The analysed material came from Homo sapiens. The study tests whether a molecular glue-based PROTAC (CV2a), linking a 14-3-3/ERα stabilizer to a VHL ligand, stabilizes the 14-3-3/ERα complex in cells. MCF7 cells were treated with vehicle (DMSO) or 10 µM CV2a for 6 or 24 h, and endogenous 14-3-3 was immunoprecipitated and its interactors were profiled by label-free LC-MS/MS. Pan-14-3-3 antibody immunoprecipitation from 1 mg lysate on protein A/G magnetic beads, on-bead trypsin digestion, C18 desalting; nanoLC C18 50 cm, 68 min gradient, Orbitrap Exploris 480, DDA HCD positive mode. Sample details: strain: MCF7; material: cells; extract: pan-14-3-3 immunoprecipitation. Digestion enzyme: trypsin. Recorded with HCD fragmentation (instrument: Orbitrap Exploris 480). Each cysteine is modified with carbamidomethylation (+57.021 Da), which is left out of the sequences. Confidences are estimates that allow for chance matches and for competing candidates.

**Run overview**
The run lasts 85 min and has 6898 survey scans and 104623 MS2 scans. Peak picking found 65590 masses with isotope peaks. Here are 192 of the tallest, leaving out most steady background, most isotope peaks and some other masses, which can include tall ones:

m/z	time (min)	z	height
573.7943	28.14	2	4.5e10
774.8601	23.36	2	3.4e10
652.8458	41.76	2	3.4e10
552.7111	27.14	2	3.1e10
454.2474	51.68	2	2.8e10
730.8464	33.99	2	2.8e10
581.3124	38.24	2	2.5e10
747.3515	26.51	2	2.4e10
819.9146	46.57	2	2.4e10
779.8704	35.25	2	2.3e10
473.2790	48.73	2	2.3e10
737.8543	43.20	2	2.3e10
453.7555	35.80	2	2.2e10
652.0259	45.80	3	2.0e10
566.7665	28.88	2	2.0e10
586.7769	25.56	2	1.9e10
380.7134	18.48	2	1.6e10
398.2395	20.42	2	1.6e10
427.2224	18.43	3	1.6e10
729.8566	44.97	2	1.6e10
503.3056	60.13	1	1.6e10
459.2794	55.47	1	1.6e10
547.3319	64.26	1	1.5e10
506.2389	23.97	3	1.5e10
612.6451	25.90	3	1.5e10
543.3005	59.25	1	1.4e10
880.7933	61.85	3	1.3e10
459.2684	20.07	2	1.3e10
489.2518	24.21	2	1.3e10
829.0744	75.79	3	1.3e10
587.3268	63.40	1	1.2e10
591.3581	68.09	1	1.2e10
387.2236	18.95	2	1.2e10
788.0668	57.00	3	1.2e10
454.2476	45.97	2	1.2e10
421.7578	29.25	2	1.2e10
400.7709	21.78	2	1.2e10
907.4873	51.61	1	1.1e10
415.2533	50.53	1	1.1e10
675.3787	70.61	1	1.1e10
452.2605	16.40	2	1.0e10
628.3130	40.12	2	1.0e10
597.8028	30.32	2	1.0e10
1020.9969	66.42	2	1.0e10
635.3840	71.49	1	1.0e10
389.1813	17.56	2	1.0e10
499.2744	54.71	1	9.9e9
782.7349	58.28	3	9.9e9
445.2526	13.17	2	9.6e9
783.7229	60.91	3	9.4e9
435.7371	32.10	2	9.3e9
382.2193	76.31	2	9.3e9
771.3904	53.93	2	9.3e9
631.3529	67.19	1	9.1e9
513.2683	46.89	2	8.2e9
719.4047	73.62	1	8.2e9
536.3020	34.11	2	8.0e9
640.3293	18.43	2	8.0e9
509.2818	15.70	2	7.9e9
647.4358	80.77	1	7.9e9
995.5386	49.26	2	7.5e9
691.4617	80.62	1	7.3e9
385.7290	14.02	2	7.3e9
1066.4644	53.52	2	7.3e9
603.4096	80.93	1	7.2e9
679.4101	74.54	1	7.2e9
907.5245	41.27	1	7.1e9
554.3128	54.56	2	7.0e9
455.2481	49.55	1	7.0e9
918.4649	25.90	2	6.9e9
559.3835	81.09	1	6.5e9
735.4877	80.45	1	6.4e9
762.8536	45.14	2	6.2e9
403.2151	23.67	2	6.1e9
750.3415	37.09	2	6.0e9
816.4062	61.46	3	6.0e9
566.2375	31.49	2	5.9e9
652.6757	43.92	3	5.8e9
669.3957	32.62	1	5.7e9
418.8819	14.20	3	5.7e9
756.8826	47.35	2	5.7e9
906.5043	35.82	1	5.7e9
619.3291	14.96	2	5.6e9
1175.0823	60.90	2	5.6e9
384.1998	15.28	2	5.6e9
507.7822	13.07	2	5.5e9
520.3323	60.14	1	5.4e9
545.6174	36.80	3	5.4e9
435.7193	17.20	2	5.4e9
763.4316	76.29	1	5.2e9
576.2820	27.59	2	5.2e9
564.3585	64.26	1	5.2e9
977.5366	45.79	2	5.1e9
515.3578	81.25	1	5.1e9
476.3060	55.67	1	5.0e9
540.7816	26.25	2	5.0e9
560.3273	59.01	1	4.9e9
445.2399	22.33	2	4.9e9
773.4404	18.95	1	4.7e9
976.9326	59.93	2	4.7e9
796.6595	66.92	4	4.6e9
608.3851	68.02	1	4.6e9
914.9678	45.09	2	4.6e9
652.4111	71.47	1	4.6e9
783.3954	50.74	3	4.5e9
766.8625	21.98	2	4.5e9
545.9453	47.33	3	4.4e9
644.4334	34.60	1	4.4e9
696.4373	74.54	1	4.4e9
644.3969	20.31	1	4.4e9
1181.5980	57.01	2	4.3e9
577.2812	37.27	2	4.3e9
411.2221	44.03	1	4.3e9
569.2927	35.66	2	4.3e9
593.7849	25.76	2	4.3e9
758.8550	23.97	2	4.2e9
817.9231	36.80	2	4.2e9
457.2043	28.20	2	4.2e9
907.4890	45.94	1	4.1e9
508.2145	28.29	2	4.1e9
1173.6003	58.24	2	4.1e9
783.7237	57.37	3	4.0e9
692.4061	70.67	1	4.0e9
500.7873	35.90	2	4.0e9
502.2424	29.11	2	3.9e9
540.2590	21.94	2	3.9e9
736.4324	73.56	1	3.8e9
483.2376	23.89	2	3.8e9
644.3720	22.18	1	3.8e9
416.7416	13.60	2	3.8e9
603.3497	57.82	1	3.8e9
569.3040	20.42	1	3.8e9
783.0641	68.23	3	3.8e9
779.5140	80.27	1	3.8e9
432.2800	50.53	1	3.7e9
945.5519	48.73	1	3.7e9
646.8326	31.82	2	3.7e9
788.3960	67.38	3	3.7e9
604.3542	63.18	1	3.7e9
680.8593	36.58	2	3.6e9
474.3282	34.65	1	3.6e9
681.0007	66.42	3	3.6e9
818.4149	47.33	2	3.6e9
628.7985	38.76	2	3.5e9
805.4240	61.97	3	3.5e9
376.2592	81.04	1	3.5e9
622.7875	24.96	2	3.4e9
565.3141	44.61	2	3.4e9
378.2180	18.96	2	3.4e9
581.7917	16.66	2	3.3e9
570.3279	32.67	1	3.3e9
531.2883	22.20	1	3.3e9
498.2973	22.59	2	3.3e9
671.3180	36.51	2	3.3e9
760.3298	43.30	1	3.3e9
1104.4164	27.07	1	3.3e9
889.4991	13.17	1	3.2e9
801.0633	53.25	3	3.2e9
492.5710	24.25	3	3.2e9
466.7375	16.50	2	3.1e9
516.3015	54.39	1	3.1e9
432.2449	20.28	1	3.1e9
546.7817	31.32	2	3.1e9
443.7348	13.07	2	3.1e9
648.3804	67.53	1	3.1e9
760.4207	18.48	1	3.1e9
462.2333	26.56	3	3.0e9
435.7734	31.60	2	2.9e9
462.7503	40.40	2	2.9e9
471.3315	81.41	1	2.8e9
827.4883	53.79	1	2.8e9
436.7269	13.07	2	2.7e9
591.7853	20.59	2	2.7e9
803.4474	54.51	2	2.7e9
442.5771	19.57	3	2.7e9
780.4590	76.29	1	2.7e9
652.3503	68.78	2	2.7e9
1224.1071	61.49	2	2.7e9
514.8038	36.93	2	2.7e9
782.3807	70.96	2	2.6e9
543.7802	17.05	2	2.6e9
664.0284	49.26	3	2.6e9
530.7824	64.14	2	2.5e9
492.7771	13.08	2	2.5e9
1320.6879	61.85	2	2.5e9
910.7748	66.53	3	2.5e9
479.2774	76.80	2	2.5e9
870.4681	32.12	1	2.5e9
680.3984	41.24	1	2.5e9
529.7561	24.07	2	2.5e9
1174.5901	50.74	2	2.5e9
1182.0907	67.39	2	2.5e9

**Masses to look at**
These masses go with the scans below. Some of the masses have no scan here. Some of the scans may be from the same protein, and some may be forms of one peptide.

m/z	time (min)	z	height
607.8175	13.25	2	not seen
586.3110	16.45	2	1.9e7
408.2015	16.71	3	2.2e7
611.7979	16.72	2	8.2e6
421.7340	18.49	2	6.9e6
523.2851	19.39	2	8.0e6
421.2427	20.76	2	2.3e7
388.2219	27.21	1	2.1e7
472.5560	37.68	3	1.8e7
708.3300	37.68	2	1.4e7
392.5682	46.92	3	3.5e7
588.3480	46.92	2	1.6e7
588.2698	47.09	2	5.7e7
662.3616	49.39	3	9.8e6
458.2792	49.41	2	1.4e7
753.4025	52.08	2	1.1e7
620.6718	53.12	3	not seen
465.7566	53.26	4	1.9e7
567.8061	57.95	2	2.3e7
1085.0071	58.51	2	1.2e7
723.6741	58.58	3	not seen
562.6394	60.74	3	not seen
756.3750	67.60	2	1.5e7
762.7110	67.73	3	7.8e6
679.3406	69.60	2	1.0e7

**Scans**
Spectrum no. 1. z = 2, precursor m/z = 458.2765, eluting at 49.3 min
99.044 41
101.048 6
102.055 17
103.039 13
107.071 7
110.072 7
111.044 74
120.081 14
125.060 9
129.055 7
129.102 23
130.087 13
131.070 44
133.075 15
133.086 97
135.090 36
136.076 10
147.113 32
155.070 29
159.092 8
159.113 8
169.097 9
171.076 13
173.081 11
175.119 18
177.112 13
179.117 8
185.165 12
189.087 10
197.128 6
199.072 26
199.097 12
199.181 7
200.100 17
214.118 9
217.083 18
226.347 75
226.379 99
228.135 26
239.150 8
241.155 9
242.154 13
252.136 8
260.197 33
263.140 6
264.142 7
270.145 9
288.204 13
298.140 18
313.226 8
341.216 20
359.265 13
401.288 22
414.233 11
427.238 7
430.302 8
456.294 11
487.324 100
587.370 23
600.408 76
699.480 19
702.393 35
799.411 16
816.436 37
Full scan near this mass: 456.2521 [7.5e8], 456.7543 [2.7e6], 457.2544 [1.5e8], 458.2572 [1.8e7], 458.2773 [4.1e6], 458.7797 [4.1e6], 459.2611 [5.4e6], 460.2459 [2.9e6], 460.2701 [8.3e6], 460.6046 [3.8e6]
Peak assignments: y1 +K (147.113) | y2 +L (260.197) | y3 +V (359.265) | y4 +A (430.302) | y5 +G (487.324) | y6 +L (600.408) | y7 +V (699.480) | b2 +ES (217.083) | y1-H2O (129.102) | y1-NH3 (130.087) | b2-H2O (199.072) | b3-H2O (298.140) | a1 (102.055) | a2 (189.087) | GAV internal (228.135) | VLGA internal (341.216)
Rank 1: ESVLGAVLK [0.90]
Source protein: Dedicator of cytokinesis protein 6 (DOCK6, Q96HP0)

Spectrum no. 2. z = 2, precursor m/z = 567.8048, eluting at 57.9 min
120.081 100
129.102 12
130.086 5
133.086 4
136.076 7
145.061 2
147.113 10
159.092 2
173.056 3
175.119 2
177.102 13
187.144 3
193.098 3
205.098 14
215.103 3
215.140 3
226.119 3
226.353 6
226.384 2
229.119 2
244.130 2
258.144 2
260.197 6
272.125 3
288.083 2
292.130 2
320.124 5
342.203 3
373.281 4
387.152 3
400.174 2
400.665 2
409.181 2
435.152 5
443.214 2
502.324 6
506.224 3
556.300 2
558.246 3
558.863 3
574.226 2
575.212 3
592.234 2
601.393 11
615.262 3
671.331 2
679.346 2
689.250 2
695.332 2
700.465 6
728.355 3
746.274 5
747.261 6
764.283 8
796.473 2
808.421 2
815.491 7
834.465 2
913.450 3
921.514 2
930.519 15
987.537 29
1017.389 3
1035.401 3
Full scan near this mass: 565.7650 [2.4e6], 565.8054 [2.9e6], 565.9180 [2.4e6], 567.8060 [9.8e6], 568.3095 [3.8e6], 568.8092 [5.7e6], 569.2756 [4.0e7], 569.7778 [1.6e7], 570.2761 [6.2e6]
Peak assignments: y1 +K (147.113) | y2 +I (260.197) | y3 +I (373.281) | y4 +E (502.324) | y5 +V (601.393) | y6 +V (700.465) | y7 +D (815.491) | y8 +D (930.519) | y9 +G (987.537) | b2 +FG (205.098) | b3 +D (320.124) | b4 +D (435.152) | y1-H2O (129.102) | y1-NH3 (130.086) | a2 (177.102) | a3 (292.130) | GD-CO internal (145.061) | GD internal (173.056) | DV internal (215.103) | VE internal (229.119) | GDD internal (288.083) | VEI internal (342.203) | GDDV internal (387.152) | DVVE internal (443.214) | F immonium (120.081)
Rank 1: FGDDVVEIIK [0.99]
Source protein: Dedicator of cytokinesis protein 6 (DOCK6, Q96HP0)

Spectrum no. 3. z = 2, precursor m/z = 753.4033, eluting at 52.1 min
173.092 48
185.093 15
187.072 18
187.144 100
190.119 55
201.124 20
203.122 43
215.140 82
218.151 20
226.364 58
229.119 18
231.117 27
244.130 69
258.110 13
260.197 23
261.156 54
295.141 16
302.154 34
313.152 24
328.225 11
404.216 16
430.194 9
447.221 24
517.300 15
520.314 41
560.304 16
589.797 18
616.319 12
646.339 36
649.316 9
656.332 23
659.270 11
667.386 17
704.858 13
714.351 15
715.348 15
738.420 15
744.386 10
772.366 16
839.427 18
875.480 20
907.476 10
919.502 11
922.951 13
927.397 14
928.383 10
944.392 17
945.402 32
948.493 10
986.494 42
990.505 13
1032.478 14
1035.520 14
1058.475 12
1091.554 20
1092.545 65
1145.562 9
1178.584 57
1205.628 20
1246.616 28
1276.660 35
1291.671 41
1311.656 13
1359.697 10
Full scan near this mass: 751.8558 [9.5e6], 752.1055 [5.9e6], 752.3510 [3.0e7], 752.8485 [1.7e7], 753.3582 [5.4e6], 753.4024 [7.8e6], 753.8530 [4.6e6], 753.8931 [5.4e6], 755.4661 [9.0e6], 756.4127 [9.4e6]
Peak assignments: y2 +IK (260.197) | y4 +PY (520.314) | y5 +F (667.386) | y6 +A (738.420) | y7 +H (875.480) | y8 +D (990.505) | y9 +T (1091.554) | y10 +S (1178.584) | y10++ (589.797) | y11 +L (1291.671) | y11++ (646.339) | b2 +TL (215.140) | b3 +L (328.225) | b8 (839.427) | b9 +F (986.494) | b11 +PY (1246.616) | b12 +I (1359.697) | a2 (187.144)
Rank 1: TLLSTDHAFPYIK [0.99]
Source protein: Dedicator of cytokinesis protein 6 (DOCK6, Q96HP0)

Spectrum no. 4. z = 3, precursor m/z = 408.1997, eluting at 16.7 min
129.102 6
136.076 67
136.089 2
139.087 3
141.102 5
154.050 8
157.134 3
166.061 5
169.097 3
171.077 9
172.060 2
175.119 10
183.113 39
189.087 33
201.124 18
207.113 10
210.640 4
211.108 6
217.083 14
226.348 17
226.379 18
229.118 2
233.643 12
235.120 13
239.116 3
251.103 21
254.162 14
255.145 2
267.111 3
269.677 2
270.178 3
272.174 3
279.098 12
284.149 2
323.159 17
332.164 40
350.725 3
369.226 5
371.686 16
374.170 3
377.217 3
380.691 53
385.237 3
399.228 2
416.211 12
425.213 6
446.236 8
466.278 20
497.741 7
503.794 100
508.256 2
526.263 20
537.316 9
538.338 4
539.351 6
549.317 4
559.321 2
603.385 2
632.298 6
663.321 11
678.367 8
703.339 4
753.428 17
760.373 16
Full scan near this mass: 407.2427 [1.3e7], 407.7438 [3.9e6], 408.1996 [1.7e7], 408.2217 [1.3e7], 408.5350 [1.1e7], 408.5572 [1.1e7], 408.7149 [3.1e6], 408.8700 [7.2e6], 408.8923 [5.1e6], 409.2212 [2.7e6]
Peak assignments: y1 +R (175.119) | y3 +SY (425.213) | y4 +T (526.263) | y5 +H (663.321) | y5++ (332.164) | y6 +P (760.373) | y6++ (380.691) | y7++ +A (416.211) | y8++ +Y (497.741) | b2 +EV (229.118) | y4-H2O (508.256) | y5-H2O++ (323.159) | y6-H2O++ (371.686) | b2-H2O (211.108) | b3-H2O (374.170) | a2 (201.124) | Y immonium (136.076)
Rank 1: EVYAPHTSYR [0.99]
Source protein: Dedicator of cytokinesis protein 6 (DOCK6, Q96HP0)

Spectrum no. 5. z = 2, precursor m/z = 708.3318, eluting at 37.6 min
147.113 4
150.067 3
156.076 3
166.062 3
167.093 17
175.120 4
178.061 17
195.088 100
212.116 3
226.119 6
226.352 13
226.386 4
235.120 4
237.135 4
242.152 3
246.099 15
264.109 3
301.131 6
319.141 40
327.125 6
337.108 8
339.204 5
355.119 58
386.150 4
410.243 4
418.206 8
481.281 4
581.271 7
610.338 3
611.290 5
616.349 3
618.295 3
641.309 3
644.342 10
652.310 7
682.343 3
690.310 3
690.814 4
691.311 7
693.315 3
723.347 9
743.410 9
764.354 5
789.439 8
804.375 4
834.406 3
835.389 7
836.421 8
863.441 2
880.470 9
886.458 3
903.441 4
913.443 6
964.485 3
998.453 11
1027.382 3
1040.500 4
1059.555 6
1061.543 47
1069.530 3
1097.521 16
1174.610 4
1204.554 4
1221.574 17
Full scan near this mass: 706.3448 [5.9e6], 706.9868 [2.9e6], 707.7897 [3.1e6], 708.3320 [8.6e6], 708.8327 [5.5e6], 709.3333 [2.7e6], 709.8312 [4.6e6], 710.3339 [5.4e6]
Peak assignments: y2 +HY (319.141) | y3 +V (418.206) | y4 +Y (581.271) | y5 +A (652.310) | y6 +A (723.347) | y8 +QL (964.485) | y9 +P (1061.543) | y10 +C (1221.574) | y10++ (611.290) | b2 +GH (195.088) | b3 +C (355.119) | b6 +PQL (693.315) | b7 +A (764.354) | b8 +A (835.389) | b9 +Y (998.453) | b10 +V (1097.521) | y2-H2O (301.131) | y10-NH3 (1204.554) | b3-H2O (337.108) | a2 (167.093) | a3 (327.125) | a10 (1069.530) | PQ internal (226.119) | VH internal (237.135) | QL internal (242.152) | PQL internal (339.204) | CPQ internal (386.150) | PQLA internal (410.243) | PQLAA internal (481.281) | PQLAAY internal (644.342)
Rank 1: GHCPQLAAYVHY [0.99]
Source protein: Dedicator of cytokinesis protein 6 (DOCK6, Q96HP0)

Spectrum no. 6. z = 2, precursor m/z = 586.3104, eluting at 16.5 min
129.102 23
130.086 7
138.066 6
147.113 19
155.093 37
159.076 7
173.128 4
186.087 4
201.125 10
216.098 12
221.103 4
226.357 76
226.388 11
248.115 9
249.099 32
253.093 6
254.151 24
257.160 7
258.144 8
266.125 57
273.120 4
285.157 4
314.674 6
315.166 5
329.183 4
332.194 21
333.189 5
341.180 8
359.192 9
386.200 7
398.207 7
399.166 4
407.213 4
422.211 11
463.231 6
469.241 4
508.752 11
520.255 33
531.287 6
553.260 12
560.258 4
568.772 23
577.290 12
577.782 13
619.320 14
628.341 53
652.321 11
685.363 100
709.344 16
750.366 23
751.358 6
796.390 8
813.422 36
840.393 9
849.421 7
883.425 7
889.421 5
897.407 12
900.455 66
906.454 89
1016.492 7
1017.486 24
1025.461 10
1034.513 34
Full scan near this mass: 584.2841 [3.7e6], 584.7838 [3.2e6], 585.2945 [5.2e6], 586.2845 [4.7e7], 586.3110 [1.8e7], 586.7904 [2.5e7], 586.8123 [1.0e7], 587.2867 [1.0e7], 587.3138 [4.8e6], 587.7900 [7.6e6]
Peak assignments: y3 +ASR (333.189) | y5 +PT (531.287) | y6 +P (628.341) | y6++ (314.674) | y7 +G (685.363) | y8 +Q (813.422) | y8++ (407.213) | y9 +S (900.455) | b2 +AS (159.076) | b4 +IS (359.192) | y8-NH3 (796.390) | y8-H2O++ (398.207) | y9-NH3 (883.425) | b3-H2O (254.151) | b4-H2O (341.180) | b5-H2O (469.241) | SQG internal (273.120) | ISQ internal (329.183) | ISQG internal (386.200)
Rank 1: ASISQGPPTASR [0.99]
Source protein: Dedicator of cytokinesis protein 6 (DOCK6, Q96HP0)

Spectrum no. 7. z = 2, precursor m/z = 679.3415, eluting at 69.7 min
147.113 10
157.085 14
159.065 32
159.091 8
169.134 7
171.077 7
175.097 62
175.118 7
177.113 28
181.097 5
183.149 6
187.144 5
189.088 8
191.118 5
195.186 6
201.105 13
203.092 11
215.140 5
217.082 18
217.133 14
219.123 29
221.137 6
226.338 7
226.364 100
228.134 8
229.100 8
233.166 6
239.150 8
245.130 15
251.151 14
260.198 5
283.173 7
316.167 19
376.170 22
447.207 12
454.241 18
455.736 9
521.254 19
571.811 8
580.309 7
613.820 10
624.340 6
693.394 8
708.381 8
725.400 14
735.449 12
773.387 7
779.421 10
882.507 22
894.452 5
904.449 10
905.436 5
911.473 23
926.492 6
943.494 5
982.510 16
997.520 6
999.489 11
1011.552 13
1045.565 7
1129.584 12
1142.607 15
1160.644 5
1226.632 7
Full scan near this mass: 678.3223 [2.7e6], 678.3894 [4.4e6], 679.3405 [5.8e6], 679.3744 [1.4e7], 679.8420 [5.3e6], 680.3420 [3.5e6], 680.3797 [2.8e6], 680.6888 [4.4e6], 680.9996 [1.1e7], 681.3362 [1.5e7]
Peak assignments: y4 (454.241) | y6 +AV (624.340) | y7 +T (725.400) | y8 +W (911.473) | y9 +A (982.510) | y10 +F (1129.584) | y11 +P (1226.632) | y11++ (613.820) | b2 +MP (229.100) | b3 +F (376.170) | b4 +A (447.207) | b8 (904.449) | b9++ +H (521.254) | y8-NH3 (894.452) | a2 (201.105) | PFA internal (316.167) | W immonium (159.091)
Rank 1: MPFAWTAVHLAN [0.99]
Source protein: Dedicator of cytokinesis protein 6 (DOCK6, Q96HP0)

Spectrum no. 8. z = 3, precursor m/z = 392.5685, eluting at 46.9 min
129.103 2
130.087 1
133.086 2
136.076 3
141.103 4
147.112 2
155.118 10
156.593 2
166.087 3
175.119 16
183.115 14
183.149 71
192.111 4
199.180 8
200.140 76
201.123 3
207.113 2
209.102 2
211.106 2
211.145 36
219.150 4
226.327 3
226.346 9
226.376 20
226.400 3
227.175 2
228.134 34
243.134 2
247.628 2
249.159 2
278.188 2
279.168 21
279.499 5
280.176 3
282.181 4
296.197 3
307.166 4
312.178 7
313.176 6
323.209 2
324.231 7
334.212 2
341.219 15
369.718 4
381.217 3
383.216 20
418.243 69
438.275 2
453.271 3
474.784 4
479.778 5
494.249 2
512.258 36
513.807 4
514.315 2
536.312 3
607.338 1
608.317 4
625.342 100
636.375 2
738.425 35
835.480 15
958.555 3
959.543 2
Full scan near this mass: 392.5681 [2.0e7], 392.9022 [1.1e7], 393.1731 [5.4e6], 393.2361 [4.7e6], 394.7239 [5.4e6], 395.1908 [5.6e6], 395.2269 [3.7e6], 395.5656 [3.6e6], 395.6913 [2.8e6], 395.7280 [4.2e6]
Peak assignments: y1 +R (175.119) | y2 +H (312.178) | y2++ (156.593) | y3 +A (383.216) | y3++ (192.111) | y4 +E (512.258) | y5 +L (625.342) | y5++ (313.176) | y6 +I (738.425) | y6++ (369.718) | y7 +P (835.480) | y7++ (418.243) | y8++ +I (474.784) | b2 +NL (228.134) | b3 +I (341.219) | b4 +P (438.275) | y4-H2O (494.249) | y4-H2O++ (247.628) | y5-NH3 (608.317) | b2-NH3 (211.106) | b3-H2O (323.209) | a2 (200.140) | IP-CO internal (183.149) | LI-CO internal (199.180) | AH internal (209.102) | IP internal (211.145) | LI internal (227.175) | LE internal (243.134) | PILE internal (453.271)
Rank 1: NLIPILEAHR [0.99]
Source protein: Dedicator of cytokinesis protein 6 (DOCK6, Q96HP0)

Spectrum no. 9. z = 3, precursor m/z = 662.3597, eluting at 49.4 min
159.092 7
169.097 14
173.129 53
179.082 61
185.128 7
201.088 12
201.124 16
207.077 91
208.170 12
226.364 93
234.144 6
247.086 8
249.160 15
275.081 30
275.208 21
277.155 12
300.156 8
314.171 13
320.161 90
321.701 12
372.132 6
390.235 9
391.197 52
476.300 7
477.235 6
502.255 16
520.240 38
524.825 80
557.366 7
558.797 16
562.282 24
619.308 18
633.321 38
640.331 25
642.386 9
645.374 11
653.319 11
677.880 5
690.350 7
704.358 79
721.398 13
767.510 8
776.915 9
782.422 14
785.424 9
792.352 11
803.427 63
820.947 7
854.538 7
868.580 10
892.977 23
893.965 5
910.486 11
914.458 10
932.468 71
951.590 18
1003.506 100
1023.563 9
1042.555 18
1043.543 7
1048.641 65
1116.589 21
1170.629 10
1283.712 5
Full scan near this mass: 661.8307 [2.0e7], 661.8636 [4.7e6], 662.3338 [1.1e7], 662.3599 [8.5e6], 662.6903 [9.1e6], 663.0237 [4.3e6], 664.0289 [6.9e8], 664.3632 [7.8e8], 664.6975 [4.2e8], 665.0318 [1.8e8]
Peak assignments: y6 (645.374) | y7 +H (782.422) | y8 +Q (910.486) | y9 +L (1023.563) | y10 +F (1170.629) | y11 +L (1283.712) | y12++ +A (677.880) | y13++ +S (721.398) | y14++ +Q (785.424) | y15++ +A (820.947) | y17++ +GS (892.977) | b2 +SL (201.124) | y14-NH3++ (776.915) | b14-H2O++ (690.350) | a2 (173.129)
Rank 1: SLGSAQSALFLQHGLATQR [0.90]
Source protein: Dedicator of cytokinesis protein 6 (DOCK6, Q96HP0)

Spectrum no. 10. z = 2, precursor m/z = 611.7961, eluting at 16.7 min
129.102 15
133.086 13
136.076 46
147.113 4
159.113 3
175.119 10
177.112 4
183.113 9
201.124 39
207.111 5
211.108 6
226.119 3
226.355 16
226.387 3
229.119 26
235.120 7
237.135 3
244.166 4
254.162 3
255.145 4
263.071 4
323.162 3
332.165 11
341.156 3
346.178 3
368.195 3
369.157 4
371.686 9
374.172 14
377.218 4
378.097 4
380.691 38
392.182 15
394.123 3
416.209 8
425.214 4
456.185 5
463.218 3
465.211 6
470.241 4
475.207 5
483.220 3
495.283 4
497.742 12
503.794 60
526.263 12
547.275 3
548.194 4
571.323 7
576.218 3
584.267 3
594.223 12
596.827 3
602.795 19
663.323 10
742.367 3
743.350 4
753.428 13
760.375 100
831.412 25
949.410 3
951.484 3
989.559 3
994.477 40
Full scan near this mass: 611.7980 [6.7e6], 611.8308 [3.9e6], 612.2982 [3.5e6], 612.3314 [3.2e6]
Same neutral mass as scan 4, at another charge and at about the same time. The peaks in common include scan 4's y3, y4, y5, y5++, y6, y6++, y7++ and y8++.
Peak assignments: y1 +R (175.119) | y3 +SY (425.214) | y4 +T (526.263) | y5 +H (663.323) | y5++ (332.165) | y6 +P (760.375) | y6++ (380.691) | y7 +A (831.412) | y7++ (416.209) | y8 +Y (994.477) | y8++ (497.742) | y9++ +V (547.275) | b2 +EV (229.119) | b3 +Y (392.182) | b4 +A (463.218) | y5-H2O++ (323.162) | y6-H2O (742.367) | y6-NH3 (743.350) | y6-H2O++ (371.686) | b2-H2O (211.108) | b3-H2O (374.172) | a2 (201.124) | precursor-H2O++ (602.795) | PH internal (235.120) | Y immonium (136.076)
Rank 1: EVYAPHTSYR [0.99]
Source protein: Dedicator of cytokinesis protein 6 (DOCK6, Q96HP0)

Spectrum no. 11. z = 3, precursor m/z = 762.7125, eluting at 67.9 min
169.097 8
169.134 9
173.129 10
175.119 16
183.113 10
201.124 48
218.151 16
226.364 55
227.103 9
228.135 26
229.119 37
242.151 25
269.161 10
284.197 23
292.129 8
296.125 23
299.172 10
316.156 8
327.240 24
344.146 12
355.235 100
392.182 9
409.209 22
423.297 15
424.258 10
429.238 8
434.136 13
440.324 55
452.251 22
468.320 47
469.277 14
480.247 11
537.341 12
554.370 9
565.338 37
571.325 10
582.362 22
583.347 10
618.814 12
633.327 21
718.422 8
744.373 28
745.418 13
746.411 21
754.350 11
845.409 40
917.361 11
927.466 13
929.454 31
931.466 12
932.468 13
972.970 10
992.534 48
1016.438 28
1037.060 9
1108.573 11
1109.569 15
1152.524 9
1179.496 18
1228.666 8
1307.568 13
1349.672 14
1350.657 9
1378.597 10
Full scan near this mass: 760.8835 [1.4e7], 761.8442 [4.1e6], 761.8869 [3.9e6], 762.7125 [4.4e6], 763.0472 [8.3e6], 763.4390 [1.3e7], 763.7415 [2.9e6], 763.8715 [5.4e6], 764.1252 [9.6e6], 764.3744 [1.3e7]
Peak assignments: y2 +LH (269.161) | y11 (1349.672) | y14++ +PEN (845.409) | y16++ +PA (929.454) | y17++ +S (972.970) | b2 +ID (229.119) | b4 +IS (429.238) | a2 (201.124)
Rank 1: IDISPAPENPHFCLSPELLH [0.80]
Source protein: Dedicator of cytokinesis protein 6 (DOCK6, Q96HP0), if the peptide is right

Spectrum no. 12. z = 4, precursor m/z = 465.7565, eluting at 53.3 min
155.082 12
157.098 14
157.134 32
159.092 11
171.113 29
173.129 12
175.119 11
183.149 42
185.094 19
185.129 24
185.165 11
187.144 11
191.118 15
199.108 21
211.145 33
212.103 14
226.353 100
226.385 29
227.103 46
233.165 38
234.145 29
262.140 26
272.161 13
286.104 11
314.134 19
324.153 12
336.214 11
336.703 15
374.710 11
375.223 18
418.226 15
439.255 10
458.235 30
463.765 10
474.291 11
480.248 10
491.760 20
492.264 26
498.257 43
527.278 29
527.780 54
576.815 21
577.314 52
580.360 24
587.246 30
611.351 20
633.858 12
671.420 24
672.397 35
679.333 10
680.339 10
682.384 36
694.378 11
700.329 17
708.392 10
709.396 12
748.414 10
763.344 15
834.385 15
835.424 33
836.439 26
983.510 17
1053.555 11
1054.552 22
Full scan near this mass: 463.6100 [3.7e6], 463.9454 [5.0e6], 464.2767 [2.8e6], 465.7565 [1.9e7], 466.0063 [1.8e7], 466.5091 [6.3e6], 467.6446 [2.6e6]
Peak assignments: y2 +DK (262.140) | y3 +L (375.223) | y4 +V (474.291) | y5 +H (611.351) | y6 +H (748.414) | y6++ (374.710) | y7++ +S (418.226) | y8++ +F (491.760) | y9 +A (1053.555) | y9++ (527.278) | y10++ +V (576.815) | b2 +LA (185.129) | b3 +S (272.161) | b5 +PE (498.257) | b7 +PL (708.392) | b5-H2O (480.248) | a2 (157.134) | SPE internal (314.134) | EPLV internal (439.255)
Rank 1: LASPEPLVAFSHHVLDK [0.99]
Source protein: Dedicator of cytokinesis protein 6 (DOCK6, Q96HP0)

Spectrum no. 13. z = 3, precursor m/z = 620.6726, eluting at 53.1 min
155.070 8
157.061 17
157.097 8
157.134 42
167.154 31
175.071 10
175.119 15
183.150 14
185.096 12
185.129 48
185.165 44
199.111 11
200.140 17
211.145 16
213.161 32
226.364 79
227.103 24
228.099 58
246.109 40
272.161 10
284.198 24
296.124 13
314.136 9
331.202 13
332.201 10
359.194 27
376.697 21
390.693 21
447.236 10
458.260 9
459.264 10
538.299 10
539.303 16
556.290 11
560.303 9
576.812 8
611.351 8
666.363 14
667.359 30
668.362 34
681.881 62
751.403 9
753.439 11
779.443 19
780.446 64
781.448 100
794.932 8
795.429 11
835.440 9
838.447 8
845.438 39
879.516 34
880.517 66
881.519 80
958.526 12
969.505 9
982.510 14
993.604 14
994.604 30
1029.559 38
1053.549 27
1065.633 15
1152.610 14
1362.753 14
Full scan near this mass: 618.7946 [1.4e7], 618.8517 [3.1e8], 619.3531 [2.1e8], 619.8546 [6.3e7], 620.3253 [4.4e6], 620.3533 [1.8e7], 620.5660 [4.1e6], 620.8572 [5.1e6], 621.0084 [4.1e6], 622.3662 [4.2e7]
Same neutral mass as scan 12, in a different charge state and at about the same time. Shared peaks include that scan's b2, b3, y5, y9 and y10++.
Peak assignments: y5 (611.351) | y7 +SH (835.440) | y8 +F (982.510) | y9 +A (1053.549) | y10 +V (1152.610) | y10++ (576.812) | y12 +PL (1362.753) | y12++ (681.881) | y14++ +PE (794.932) | y15++ +S (838.447) | b2 +LA (185.129) | b3 +S (272.161) | a2 (157.134) | y14++ isotope (795.429)
Rank 1: LASPEPLVAFSHHVLDK [0.99]
Source protein: Dedicator of cytokinesis protein 6 (DOCK6, Q96HP0)

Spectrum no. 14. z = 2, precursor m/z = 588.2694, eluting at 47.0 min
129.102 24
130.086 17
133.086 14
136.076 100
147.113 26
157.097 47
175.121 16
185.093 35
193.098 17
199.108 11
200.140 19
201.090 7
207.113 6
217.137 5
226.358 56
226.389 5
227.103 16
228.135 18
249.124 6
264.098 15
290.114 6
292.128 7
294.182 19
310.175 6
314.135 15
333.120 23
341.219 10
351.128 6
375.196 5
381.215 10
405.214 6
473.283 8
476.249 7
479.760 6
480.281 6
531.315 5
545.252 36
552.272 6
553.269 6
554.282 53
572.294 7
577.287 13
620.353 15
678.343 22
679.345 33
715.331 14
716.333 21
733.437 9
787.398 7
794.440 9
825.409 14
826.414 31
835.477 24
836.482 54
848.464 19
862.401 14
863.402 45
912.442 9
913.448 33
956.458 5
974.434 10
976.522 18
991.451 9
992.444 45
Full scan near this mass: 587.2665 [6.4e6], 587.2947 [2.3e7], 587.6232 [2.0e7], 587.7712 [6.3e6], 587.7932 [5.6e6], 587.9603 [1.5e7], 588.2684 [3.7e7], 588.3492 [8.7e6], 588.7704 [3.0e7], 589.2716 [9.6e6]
Peak assignments: y1 +K (147.113) | y2 +F (294.182) | y4 +EE (552.272) | y5 +Y (715.331) | y6 +F (862.401) | y7 +E (991.451) | b2 +SP (185.093) | b3 +E (314.135) | y1-H2O (129.102) | y1-NH3 (130.086) | y3-H2O (405.214) | a2 (157.097) | Y immonium (136.076)
Rank 1: SPEFYEEFK [0.99]
Source protein: Dedicator of cytokinesis protein 6 (DOCK6, Q96HP0)

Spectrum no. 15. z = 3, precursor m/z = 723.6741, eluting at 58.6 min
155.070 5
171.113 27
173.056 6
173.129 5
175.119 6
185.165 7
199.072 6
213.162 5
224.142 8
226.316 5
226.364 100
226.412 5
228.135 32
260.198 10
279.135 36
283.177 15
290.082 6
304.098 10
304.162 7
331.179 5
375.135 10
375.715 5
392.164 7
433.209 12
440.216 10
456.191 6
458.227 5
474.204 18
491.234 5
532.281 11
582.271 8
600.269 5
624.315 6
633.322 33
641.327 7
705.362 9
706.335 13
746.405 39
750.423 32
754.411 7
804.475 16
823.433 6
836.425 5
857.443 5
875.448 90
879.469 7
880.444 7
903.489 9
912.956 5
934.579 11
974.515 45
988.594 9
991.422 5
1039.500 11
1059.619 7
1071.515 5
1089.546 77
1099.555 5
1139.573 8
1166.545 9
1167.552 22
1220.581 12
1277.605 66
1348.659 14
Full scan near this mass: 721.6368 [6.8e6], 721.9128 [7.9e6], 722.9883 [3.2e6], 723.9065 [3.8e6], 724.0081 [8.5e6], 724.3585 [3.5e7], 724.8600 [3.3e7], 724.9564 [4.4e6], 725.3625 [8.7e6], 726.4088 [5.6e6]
Peak assignments: y2 +LK (260.198) | y6 (750.423) | y6++ (375.715) | y7 +E (879.469) | y8 +C (1039.500) | y9++ +C (600.269) | b2 +VL (213.162) | b6 (641.327) | b7 +I (754.411) | b8-H2O (823.433) | a2 (185.165)
Rank 1: VLQQGDISECCEPYMVLK [0.90]
Source protein: Dedicator of cytokinesis protein 6 (DOCK6, Q96HP0)
Probably co-isolated: VAGMDVELTVEER, 2+, precursor 724.36. Ions: b2 (171.113) | y1 (175.119) | b3 (228.135) | y2 (304.162) | b5 (474.204) | y5 (633.322) | y6 (746.405) | y7 (875.448) | y8 (974.515) | y9 (1089.546) | y10 (1220.581) | y11 (1277.605)

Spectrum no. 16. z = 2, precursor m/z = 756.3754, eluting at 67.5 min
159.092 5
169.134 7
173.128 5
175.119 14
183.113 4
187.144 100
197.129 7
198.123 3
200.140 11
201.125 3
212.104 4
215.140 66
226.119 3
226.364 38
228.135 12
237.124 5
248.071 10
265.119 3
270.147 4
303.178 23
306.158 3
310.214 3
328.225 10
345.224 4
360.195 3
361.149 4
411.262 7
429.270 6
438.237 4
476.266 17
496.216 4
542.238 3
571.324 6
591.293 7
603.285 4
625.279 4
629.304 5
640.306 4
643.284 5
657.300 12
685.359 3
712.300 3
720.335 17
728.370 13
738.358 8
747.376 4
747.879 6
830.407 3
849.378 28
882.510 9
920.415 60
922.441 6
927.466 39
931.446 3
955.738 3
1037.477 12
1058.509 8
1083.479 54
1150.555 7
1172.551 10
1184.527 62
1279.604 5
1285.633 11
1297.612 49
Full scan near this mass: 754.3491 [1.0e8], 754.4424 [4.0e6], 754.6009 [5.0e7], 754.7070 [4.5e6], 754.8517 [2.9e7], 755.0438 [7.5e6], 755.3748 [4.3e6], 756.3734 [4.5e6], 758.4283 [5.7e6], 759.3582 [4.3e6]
Peak assignments: y1 +R (175.119) | y3 +GL (345.224) | y4 +M (476.266) | y5 +D (591.293) | y6 +E (720.335) | y7 +E (849.378) | y8 +A (920.415) | y9 +Y (1083.479) | y9++ (542.238) | y10 +T (1184.527) | y11 +L (1297.612) | b2 +TI (215.140) | b3 +L (328.225) | b4 +T (429.270) | y11-H2O (1279.604) | y11-H2O++ (640.306) | b2-H2O (197.129) | b3-H2O (310.214) | b4-H2O (411.262) | a2 (187.144) | precursor-H2O++ (747.376) | TY-CO internal (237.124) | TY internal (265.119) | precursor-H2O++ isotope (747.879)
Rank 1: TILTYAEEDMGLR [0.99]
Source protein: Dedicator of cytokinesis protein 6 (DOCK6, Q96HP0)

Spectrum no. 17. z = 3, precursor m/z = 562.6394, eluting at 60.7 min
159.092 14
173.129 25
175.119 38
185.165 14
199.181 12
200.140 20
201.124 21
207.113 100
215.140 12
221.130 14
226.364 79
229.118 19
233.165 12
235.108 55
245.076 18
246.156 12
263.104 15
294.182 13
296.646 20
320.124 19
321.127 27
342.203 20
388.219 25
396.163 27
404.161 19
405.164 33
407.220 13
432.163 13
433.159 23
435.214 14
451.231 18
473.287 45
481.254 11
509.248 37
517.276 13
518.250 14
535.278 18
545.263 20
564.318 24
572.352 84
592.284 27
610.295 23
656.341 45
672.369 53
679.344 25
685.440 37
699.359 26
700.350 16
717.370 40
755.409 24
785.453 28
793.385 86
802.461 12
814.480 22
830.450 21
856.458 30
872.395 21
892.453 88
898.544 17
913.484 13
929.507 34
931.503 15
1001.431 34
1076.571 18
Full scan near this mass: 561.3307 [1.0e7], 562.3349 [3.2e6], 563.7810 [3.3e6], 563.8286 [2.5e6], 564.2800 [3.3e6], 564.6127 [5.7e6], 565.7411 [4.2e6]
Peak assignments: y2 +FK (294.182) | y3++ +F (221.130) | y5 +TN (656.341) | y6 +V (755.409) | y7 +T (856.458) | b7 (717.370) | b8 +L (830.450) | b9 +T (931.503) | b7-H2O (699.359) | b7-NH3 (700.350) | b8-NH3++ (407.220) | b9-H2O (913.484) | a8 (802.461)
Rank 1: SGFRPATLTVTNFFK [0.90]
Source protein: Dedicator of cytokinesis protein 6 (DOCK6, Q96HP0)

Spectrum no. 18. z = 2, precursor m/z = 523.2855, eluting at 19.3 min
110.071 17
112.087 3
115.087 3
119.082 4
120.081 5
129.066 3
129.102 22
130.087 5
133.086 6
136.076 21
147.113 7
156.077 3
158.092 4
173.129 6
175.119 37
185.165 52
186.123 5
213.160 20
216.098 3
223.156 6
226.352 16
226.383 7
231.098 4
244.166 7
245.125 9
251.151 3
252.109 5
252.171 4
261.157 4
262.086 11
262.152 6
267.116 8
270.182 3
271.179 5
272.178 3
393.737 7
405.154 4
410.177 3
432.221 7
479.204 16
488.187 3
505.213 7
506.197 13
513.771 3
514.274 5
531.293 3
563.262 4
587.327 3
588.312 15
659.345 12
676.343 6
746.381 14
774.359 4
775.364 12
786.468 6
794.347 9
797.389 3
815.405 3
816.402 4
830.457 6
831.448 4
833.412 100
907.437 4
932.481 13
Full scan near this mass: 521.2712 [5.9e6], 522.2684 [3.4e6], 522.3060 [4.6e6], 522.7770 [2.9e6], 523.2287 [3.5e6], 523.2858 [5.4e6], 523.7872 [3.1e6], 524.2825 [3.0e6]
Peak assignments: y1 +R (175.119) | y4 +QLD (531.293) | y5 +G (588.312) | y6 +A (659.345) | y7 +S (746.381) | y8 +S (833.412) | y9 +V (932.481) | b2 +IV (213.160) | y1-NH3 (158.092) | y8-H2O (815.405) | a2 (185.165) | AG internal (129.066) | SAG internal (216.098) | R-NH3 immonium (112.087)
Rank 1: IVSSAGQLDR [0.99]
Source protein: Dedicator of cytokinesis protein 6 (DOCK6, Q96HP0)

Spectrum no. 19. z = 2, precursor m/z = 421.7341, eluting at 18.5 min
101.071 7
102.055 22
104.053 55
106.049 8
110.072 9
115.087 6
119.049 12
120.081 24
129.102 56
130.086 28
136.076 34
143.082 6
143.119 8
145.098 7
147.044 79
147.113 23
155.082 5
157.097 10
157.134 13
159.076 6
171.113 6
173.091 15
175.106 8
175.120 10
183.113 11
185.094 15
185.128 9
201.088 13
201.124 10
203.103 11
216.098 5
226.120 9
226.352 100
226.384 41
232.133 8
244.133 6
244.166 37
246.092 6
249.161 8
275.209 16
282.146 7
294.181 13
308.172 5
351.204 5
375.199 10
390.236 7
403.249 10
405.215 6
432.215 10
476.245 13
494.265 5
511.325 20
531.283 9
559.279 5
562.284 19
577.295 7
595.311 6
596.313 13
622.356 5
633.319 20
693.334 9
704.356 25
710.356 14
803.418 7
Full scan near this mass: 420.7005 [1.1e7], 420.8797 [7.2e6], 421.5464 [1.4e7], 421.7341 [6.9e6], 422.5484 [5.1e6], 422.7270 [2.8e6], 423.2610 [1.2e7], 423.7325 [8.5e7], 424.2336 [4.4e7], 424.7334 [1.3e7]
Peak assignments: y1 +K (147.113) | y2 +P (244.166) | y5 +PGI (511.325) | b2 +TT (203.103) | y1-H2O (129.102) | y1-NH3 (130.086) | y6-H2O (622.356) | b2-H2O (185.094) | a2 (175.106) | E immonium (102.055)
Rank 1: TTEPGIPK [0.90]
Source protein: Dedicator of cytokinesis protein 6 (DOCK6, Q96HP0)

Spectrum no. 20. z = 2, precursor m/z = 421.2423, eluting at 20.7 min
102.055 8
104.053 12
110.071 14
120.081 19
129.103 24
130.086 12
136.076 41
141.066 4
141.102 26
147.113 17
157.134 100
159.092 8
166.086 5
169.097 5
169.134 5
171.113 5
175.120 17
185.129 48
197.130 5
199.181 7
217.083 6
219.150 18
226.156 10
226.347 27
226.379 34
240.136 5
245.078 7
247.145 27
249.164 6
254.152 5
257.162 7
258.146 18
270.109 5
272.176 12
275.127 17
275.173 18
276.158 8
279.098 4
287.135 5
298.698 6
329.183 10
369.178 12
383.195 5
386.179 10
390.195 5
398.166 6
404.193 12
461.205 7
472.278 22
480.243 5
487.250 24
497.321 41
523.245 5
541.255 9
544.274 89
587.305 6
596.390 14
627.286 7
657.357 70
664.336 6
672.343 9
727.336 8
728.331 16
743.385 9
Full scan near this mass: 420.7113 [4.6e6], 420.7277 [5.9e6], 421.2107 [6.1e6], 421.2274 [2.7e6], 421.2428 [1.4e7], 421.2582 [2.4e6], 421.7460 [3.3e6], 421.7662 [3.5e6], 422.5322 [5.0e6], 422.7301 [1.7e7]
Peak assignments: y1 +K (147.113) | y2 +Q (275.173) | y3 +D (390.195) | y4 +P (487.250) | y5 +G (544.274) | y6 +I (657.357) | y6++ (329.183) | b2 +AL (185.129) | y1-H2O (129.103) | y1-NH3 (130.086) | y2-H2O (257.162) | y2-NH3 (258.146) | a2 (157.134) | GPD internal (270.109) | IGPD internal (383.195) | GPDQ internal (398.166)
Rank 1: ALIGPDQK [0.99]
Source protein: Dedicator of cytokinesis protein 6 (DOCK6, Q96HP0)

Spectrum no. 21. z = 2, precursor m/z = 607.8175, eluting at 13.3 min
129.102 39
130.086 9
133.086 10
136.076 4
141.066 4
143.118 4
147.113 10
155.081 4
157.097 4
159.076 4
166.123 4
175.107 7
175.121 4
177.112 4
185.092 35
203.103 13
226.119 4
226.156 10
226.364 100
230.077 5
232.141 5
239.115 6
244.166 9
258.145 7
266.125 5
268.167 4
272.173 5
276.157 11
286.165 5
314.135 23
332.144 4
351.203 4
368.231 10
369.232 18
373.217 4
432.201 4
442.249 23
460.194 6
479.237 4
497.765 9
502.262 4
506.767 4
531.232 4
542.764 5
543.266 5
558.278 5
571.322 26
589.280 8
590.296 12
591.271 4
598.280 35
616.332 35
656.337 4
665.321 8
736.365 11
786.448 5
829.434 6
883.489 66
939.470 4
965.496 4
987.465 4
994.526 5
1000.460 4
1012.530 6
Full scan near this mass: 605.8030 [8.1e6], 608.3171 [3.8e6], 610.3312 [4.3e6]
Compared with scan 19, the neutral mass is about 372.17 Da heavier. Recurring here: scan 19's b2 and y1. Shifted by that mass: that scan's y2 to 616.332 (y5 here), y5 to 883.489 (y8 here).
Peak assignments: y1 +K (147.113) | y2 +E (276.157) | y5 +PKD (616.332) | y7 +GI (786.448) | y8 +P (883.489) | y8++ (442.249) | y9 +E (1012.530) | y9++ (506.767) | b2 +TT (203.103) | b3 +E (332.144) | b9 (939.470) | y1-H2O (129.102) | y1-NH3 (130.086) | y2-H2O (258.145) | y9-H2O (994.526) | y9-H2O++ (497.765) | b2-H2O (185.092) | b3-H2O (314.135) | a2 (175.107) | PGI internal (268.167)
Rank 1: TTEPGIPKDEK [0.99]
Source protein: Dedicator of cytokinesis protein 6 (DOCK6, Q96HP0)

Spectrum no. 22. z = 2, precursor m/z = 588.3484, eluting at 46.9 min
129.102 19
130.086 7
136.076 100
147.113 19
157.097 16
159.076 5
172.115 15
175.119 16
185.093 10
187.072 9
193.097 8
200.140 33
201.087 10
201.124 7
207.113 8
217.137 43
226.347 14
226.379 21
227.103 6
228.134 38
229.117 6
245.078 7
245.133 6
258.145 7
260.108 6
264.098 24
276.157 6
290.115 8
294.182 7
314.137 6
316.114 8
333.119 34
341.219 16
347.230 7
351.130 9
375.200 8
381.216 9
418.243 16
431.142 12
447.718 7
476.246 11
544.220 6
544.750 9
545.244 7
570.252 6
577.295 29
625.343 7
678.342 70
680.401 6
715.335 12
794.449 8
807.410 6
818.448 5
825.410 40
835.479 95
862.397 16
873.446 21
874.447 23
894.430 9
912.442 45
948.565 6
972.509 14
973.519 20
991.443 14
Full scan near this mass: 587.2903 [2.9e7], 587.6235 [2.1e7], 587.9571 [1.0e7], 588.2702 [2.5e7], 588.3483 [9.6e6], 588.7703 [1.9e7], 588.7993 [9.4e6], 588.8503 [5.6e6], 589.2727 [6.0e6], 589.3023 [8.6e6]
The same neutral mass as scan 8, in a different charge state and at about the same time. Recurring here: that scan's b2, b3, y1, y5, y7 and y7++.
Peak assignments: y1 +R (175.119) | y5 (625.343) | y7 +PI (835.479) | y7++ (418.243) | y8 +I (948.565) | b2 +NL (228.134) | b3 +I (341.219) | y7-NH3 (818.448) | a2 (200.140)
Rank 1: NLIPILEAHR [0.90]
Source protein: Dedicator of cytokinesis protein 6 (DOCK6, Q96HP0)
Probably co-isolated: SPEFYEEFK, 2+, precursor 588.27. Ions: y1 (147.113) | b2 (185.093) | y2 (294.182) | b3 (314.137) | y5 (715.335) | y6 (862.397) | y7 (991.443)

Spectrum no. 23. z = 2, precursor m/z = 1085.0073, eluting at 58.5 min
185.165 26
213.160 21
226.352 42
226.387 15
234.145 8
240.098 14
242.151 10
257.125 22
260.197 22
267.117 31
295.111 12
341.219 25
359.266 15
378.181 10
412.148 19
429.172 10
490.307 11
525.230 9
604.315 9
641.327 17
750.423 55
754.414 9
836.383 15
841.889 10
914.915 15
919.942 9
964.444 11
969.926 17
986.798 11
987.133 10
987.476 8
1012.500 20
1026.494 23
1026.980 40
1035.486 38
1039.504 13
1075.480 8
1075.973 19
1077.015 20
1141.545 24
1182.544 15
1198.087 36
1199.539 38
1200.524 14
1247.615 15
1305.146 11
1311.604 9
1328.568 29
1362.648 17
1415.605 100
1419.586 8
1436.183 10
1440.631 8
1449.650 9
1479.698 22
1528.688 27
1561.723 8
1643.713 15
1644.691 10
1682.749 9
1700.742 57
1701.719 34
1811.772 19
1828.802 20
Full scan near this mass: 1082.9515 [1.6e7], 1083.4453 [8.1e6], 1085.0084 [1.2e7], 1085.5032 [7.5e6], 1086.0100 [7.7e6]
Same neutral mass as scan 15, in a different charge state and at about the same time. Recurring here: scan 15's b2, b6, b7, y2, y6 and y8.
Peak assignments: y2 +LK (260.197) | y3 +V (359.266) | y4 +M (490.307) | y6 +PY (750.423) | y8 +CE (1039.504) | y9 +C (1199.539) | y10 +E (1328.568) | y11 +S (1415.605) | y12 +I (1528.688) | y13 +D (1643.713) | y14 +G (1700.742) | y15 +Q (1828.802) | b2 +VL (213.160) | b3 +Q (341.219) | b6 +QGD (641.327) | b7 +I (754.414) | b12 (1419.586) | y15-NH3 (1811.772) | y16-H2O++ (969.926) | a2 (185.165) | LQ internal (242.151) | QQ internal (257.125) | YM-CO internal (267.117) | YM internal (295.111) | QQGD internal (429.172) | PYMVL internal (604.315)
Rank 1: VLQQGDISECCEPYMVLK [0.99]
Source protein: Dedicator of cytokinesis protein 6 (DOCK6, Q96HP0)

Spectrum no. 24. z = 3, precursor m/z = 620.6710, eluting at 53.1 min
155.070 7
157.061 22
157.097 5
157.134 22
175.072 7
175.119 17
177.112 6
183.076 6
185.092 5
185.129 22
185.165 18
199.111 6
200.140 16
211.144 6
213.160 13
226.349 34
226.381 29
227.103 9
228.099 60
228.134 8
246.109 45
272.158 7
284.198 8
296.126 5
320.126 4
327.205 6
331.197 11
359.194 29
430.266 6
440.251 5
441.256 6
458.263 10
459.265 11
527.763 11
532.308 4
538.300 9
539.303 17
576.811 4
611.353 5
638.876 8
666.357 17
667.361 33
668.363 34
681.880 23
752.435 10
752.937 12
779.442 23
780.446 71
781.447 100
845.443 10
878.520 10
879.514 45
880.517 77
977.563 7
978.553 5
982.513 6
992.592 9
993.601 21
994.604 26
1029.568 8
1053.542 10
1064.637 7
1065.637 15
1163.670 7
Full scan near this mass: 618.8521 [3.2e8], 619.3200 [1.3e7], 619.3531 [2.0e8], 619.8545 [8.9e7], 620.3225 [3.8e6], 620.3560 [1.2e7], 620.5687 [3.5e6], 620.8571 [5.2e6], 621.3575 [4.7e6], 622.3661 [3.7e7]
The same precursor as scan 13 and at about the same time. The peaks in common include scan 13's b2, b3, y5, y8, y9, y10++ and y12++.
Peak assignments: y5 (611.353) | y8 +FSH (982.513) | y9 +A (1053.542) | y10++ +V (576.811) | y12++ +PL (681.880) | b2 +LA (185.129) | b3 +S (272.158) | a2 (157.134)
Rank 1: LASPEPLVAFSHHVLDK [0.90]
Source protein: Dedicator of cytokinesis protein 6 (DOCK6, Q96HP0)

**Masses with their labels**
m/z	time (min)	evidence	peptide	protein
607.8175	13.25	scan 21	TTEPGIPKDEK	DOCK6
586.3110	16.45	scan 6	ASISQGPPTASR	DOCK6
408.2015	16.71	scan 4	EVYAPHTSYR	DOCK6
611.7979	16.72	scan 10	EVYAPHTSYR	DOCK6
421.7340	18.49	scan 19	TTEPGIPK	DOCK6
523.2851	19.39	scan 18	IVSSAGQLDR	DOCK6
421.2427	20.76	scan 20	ALIGPDQK	DOCK6
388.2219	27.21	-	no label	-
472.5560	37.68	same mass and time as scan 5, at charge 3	GHCPQLAAYVHY	DOCK6
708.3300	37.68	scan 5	GHCPQLAAYVHY	DOCK6
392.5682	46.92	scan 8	NLIPILEAHR	DOCK6
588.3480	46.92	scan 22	NLIPILEAHR	DOCK6
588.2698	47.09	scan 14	SPEFYEEFK	DOCK6
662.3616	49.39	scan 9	SLGSAQSALFLQHGLATQR	DOCK6
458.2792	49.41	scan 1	ESVLGAVLK	DOCK6
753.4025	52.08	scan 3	TLLSTDHAFPYIK	DOCK6
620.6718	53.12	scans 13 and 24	LASPEPLVAFSHHVLDK	DOCK6
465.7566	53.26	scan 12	LASPEPLVAFSHHVLDK	DOCK6
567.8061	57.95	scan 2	FGDDVVEIIK	DOCK6
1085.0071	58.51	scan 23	VLQQGDISECCEPYMVLK	DOCK6
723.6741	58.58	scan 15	VLQQGDISECCEPYMVLK	DOCK6
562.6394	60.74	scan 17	SGFRPATLTVTNFFK	DOCK6
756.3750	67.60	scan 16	TILTYAEEDMGLR	DOCK6
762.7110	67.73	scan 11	IDISPAPENPHFCLSPELLH (uncertain)	DOCK6, if the peptide is right
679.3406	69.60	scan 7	MPFAWTAVHLAN	DOCK6

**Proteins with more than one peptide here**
- Scans 1, 2, 3, 4, 5, 6, 7, 8, 9, 10, 12, 13, 14, 15, 16, 17, 18, 19, 20, 21, 22, 23 and 24: 18 peptides of Dedicator of cytokinesis protein 6 (DOCK6, Q96HP0). These scans cover residues 94-104, 345-362, 392-413, 447-461, 539-548, 612-620, 766-782, 827-838, 1229-1240, 1410-1418, 1423-1441, 1531-1543, 1709-1718, 1794-1803, 1874-1886 and 1990-1997 of its 2047 residues. Scan 11 may belong here too.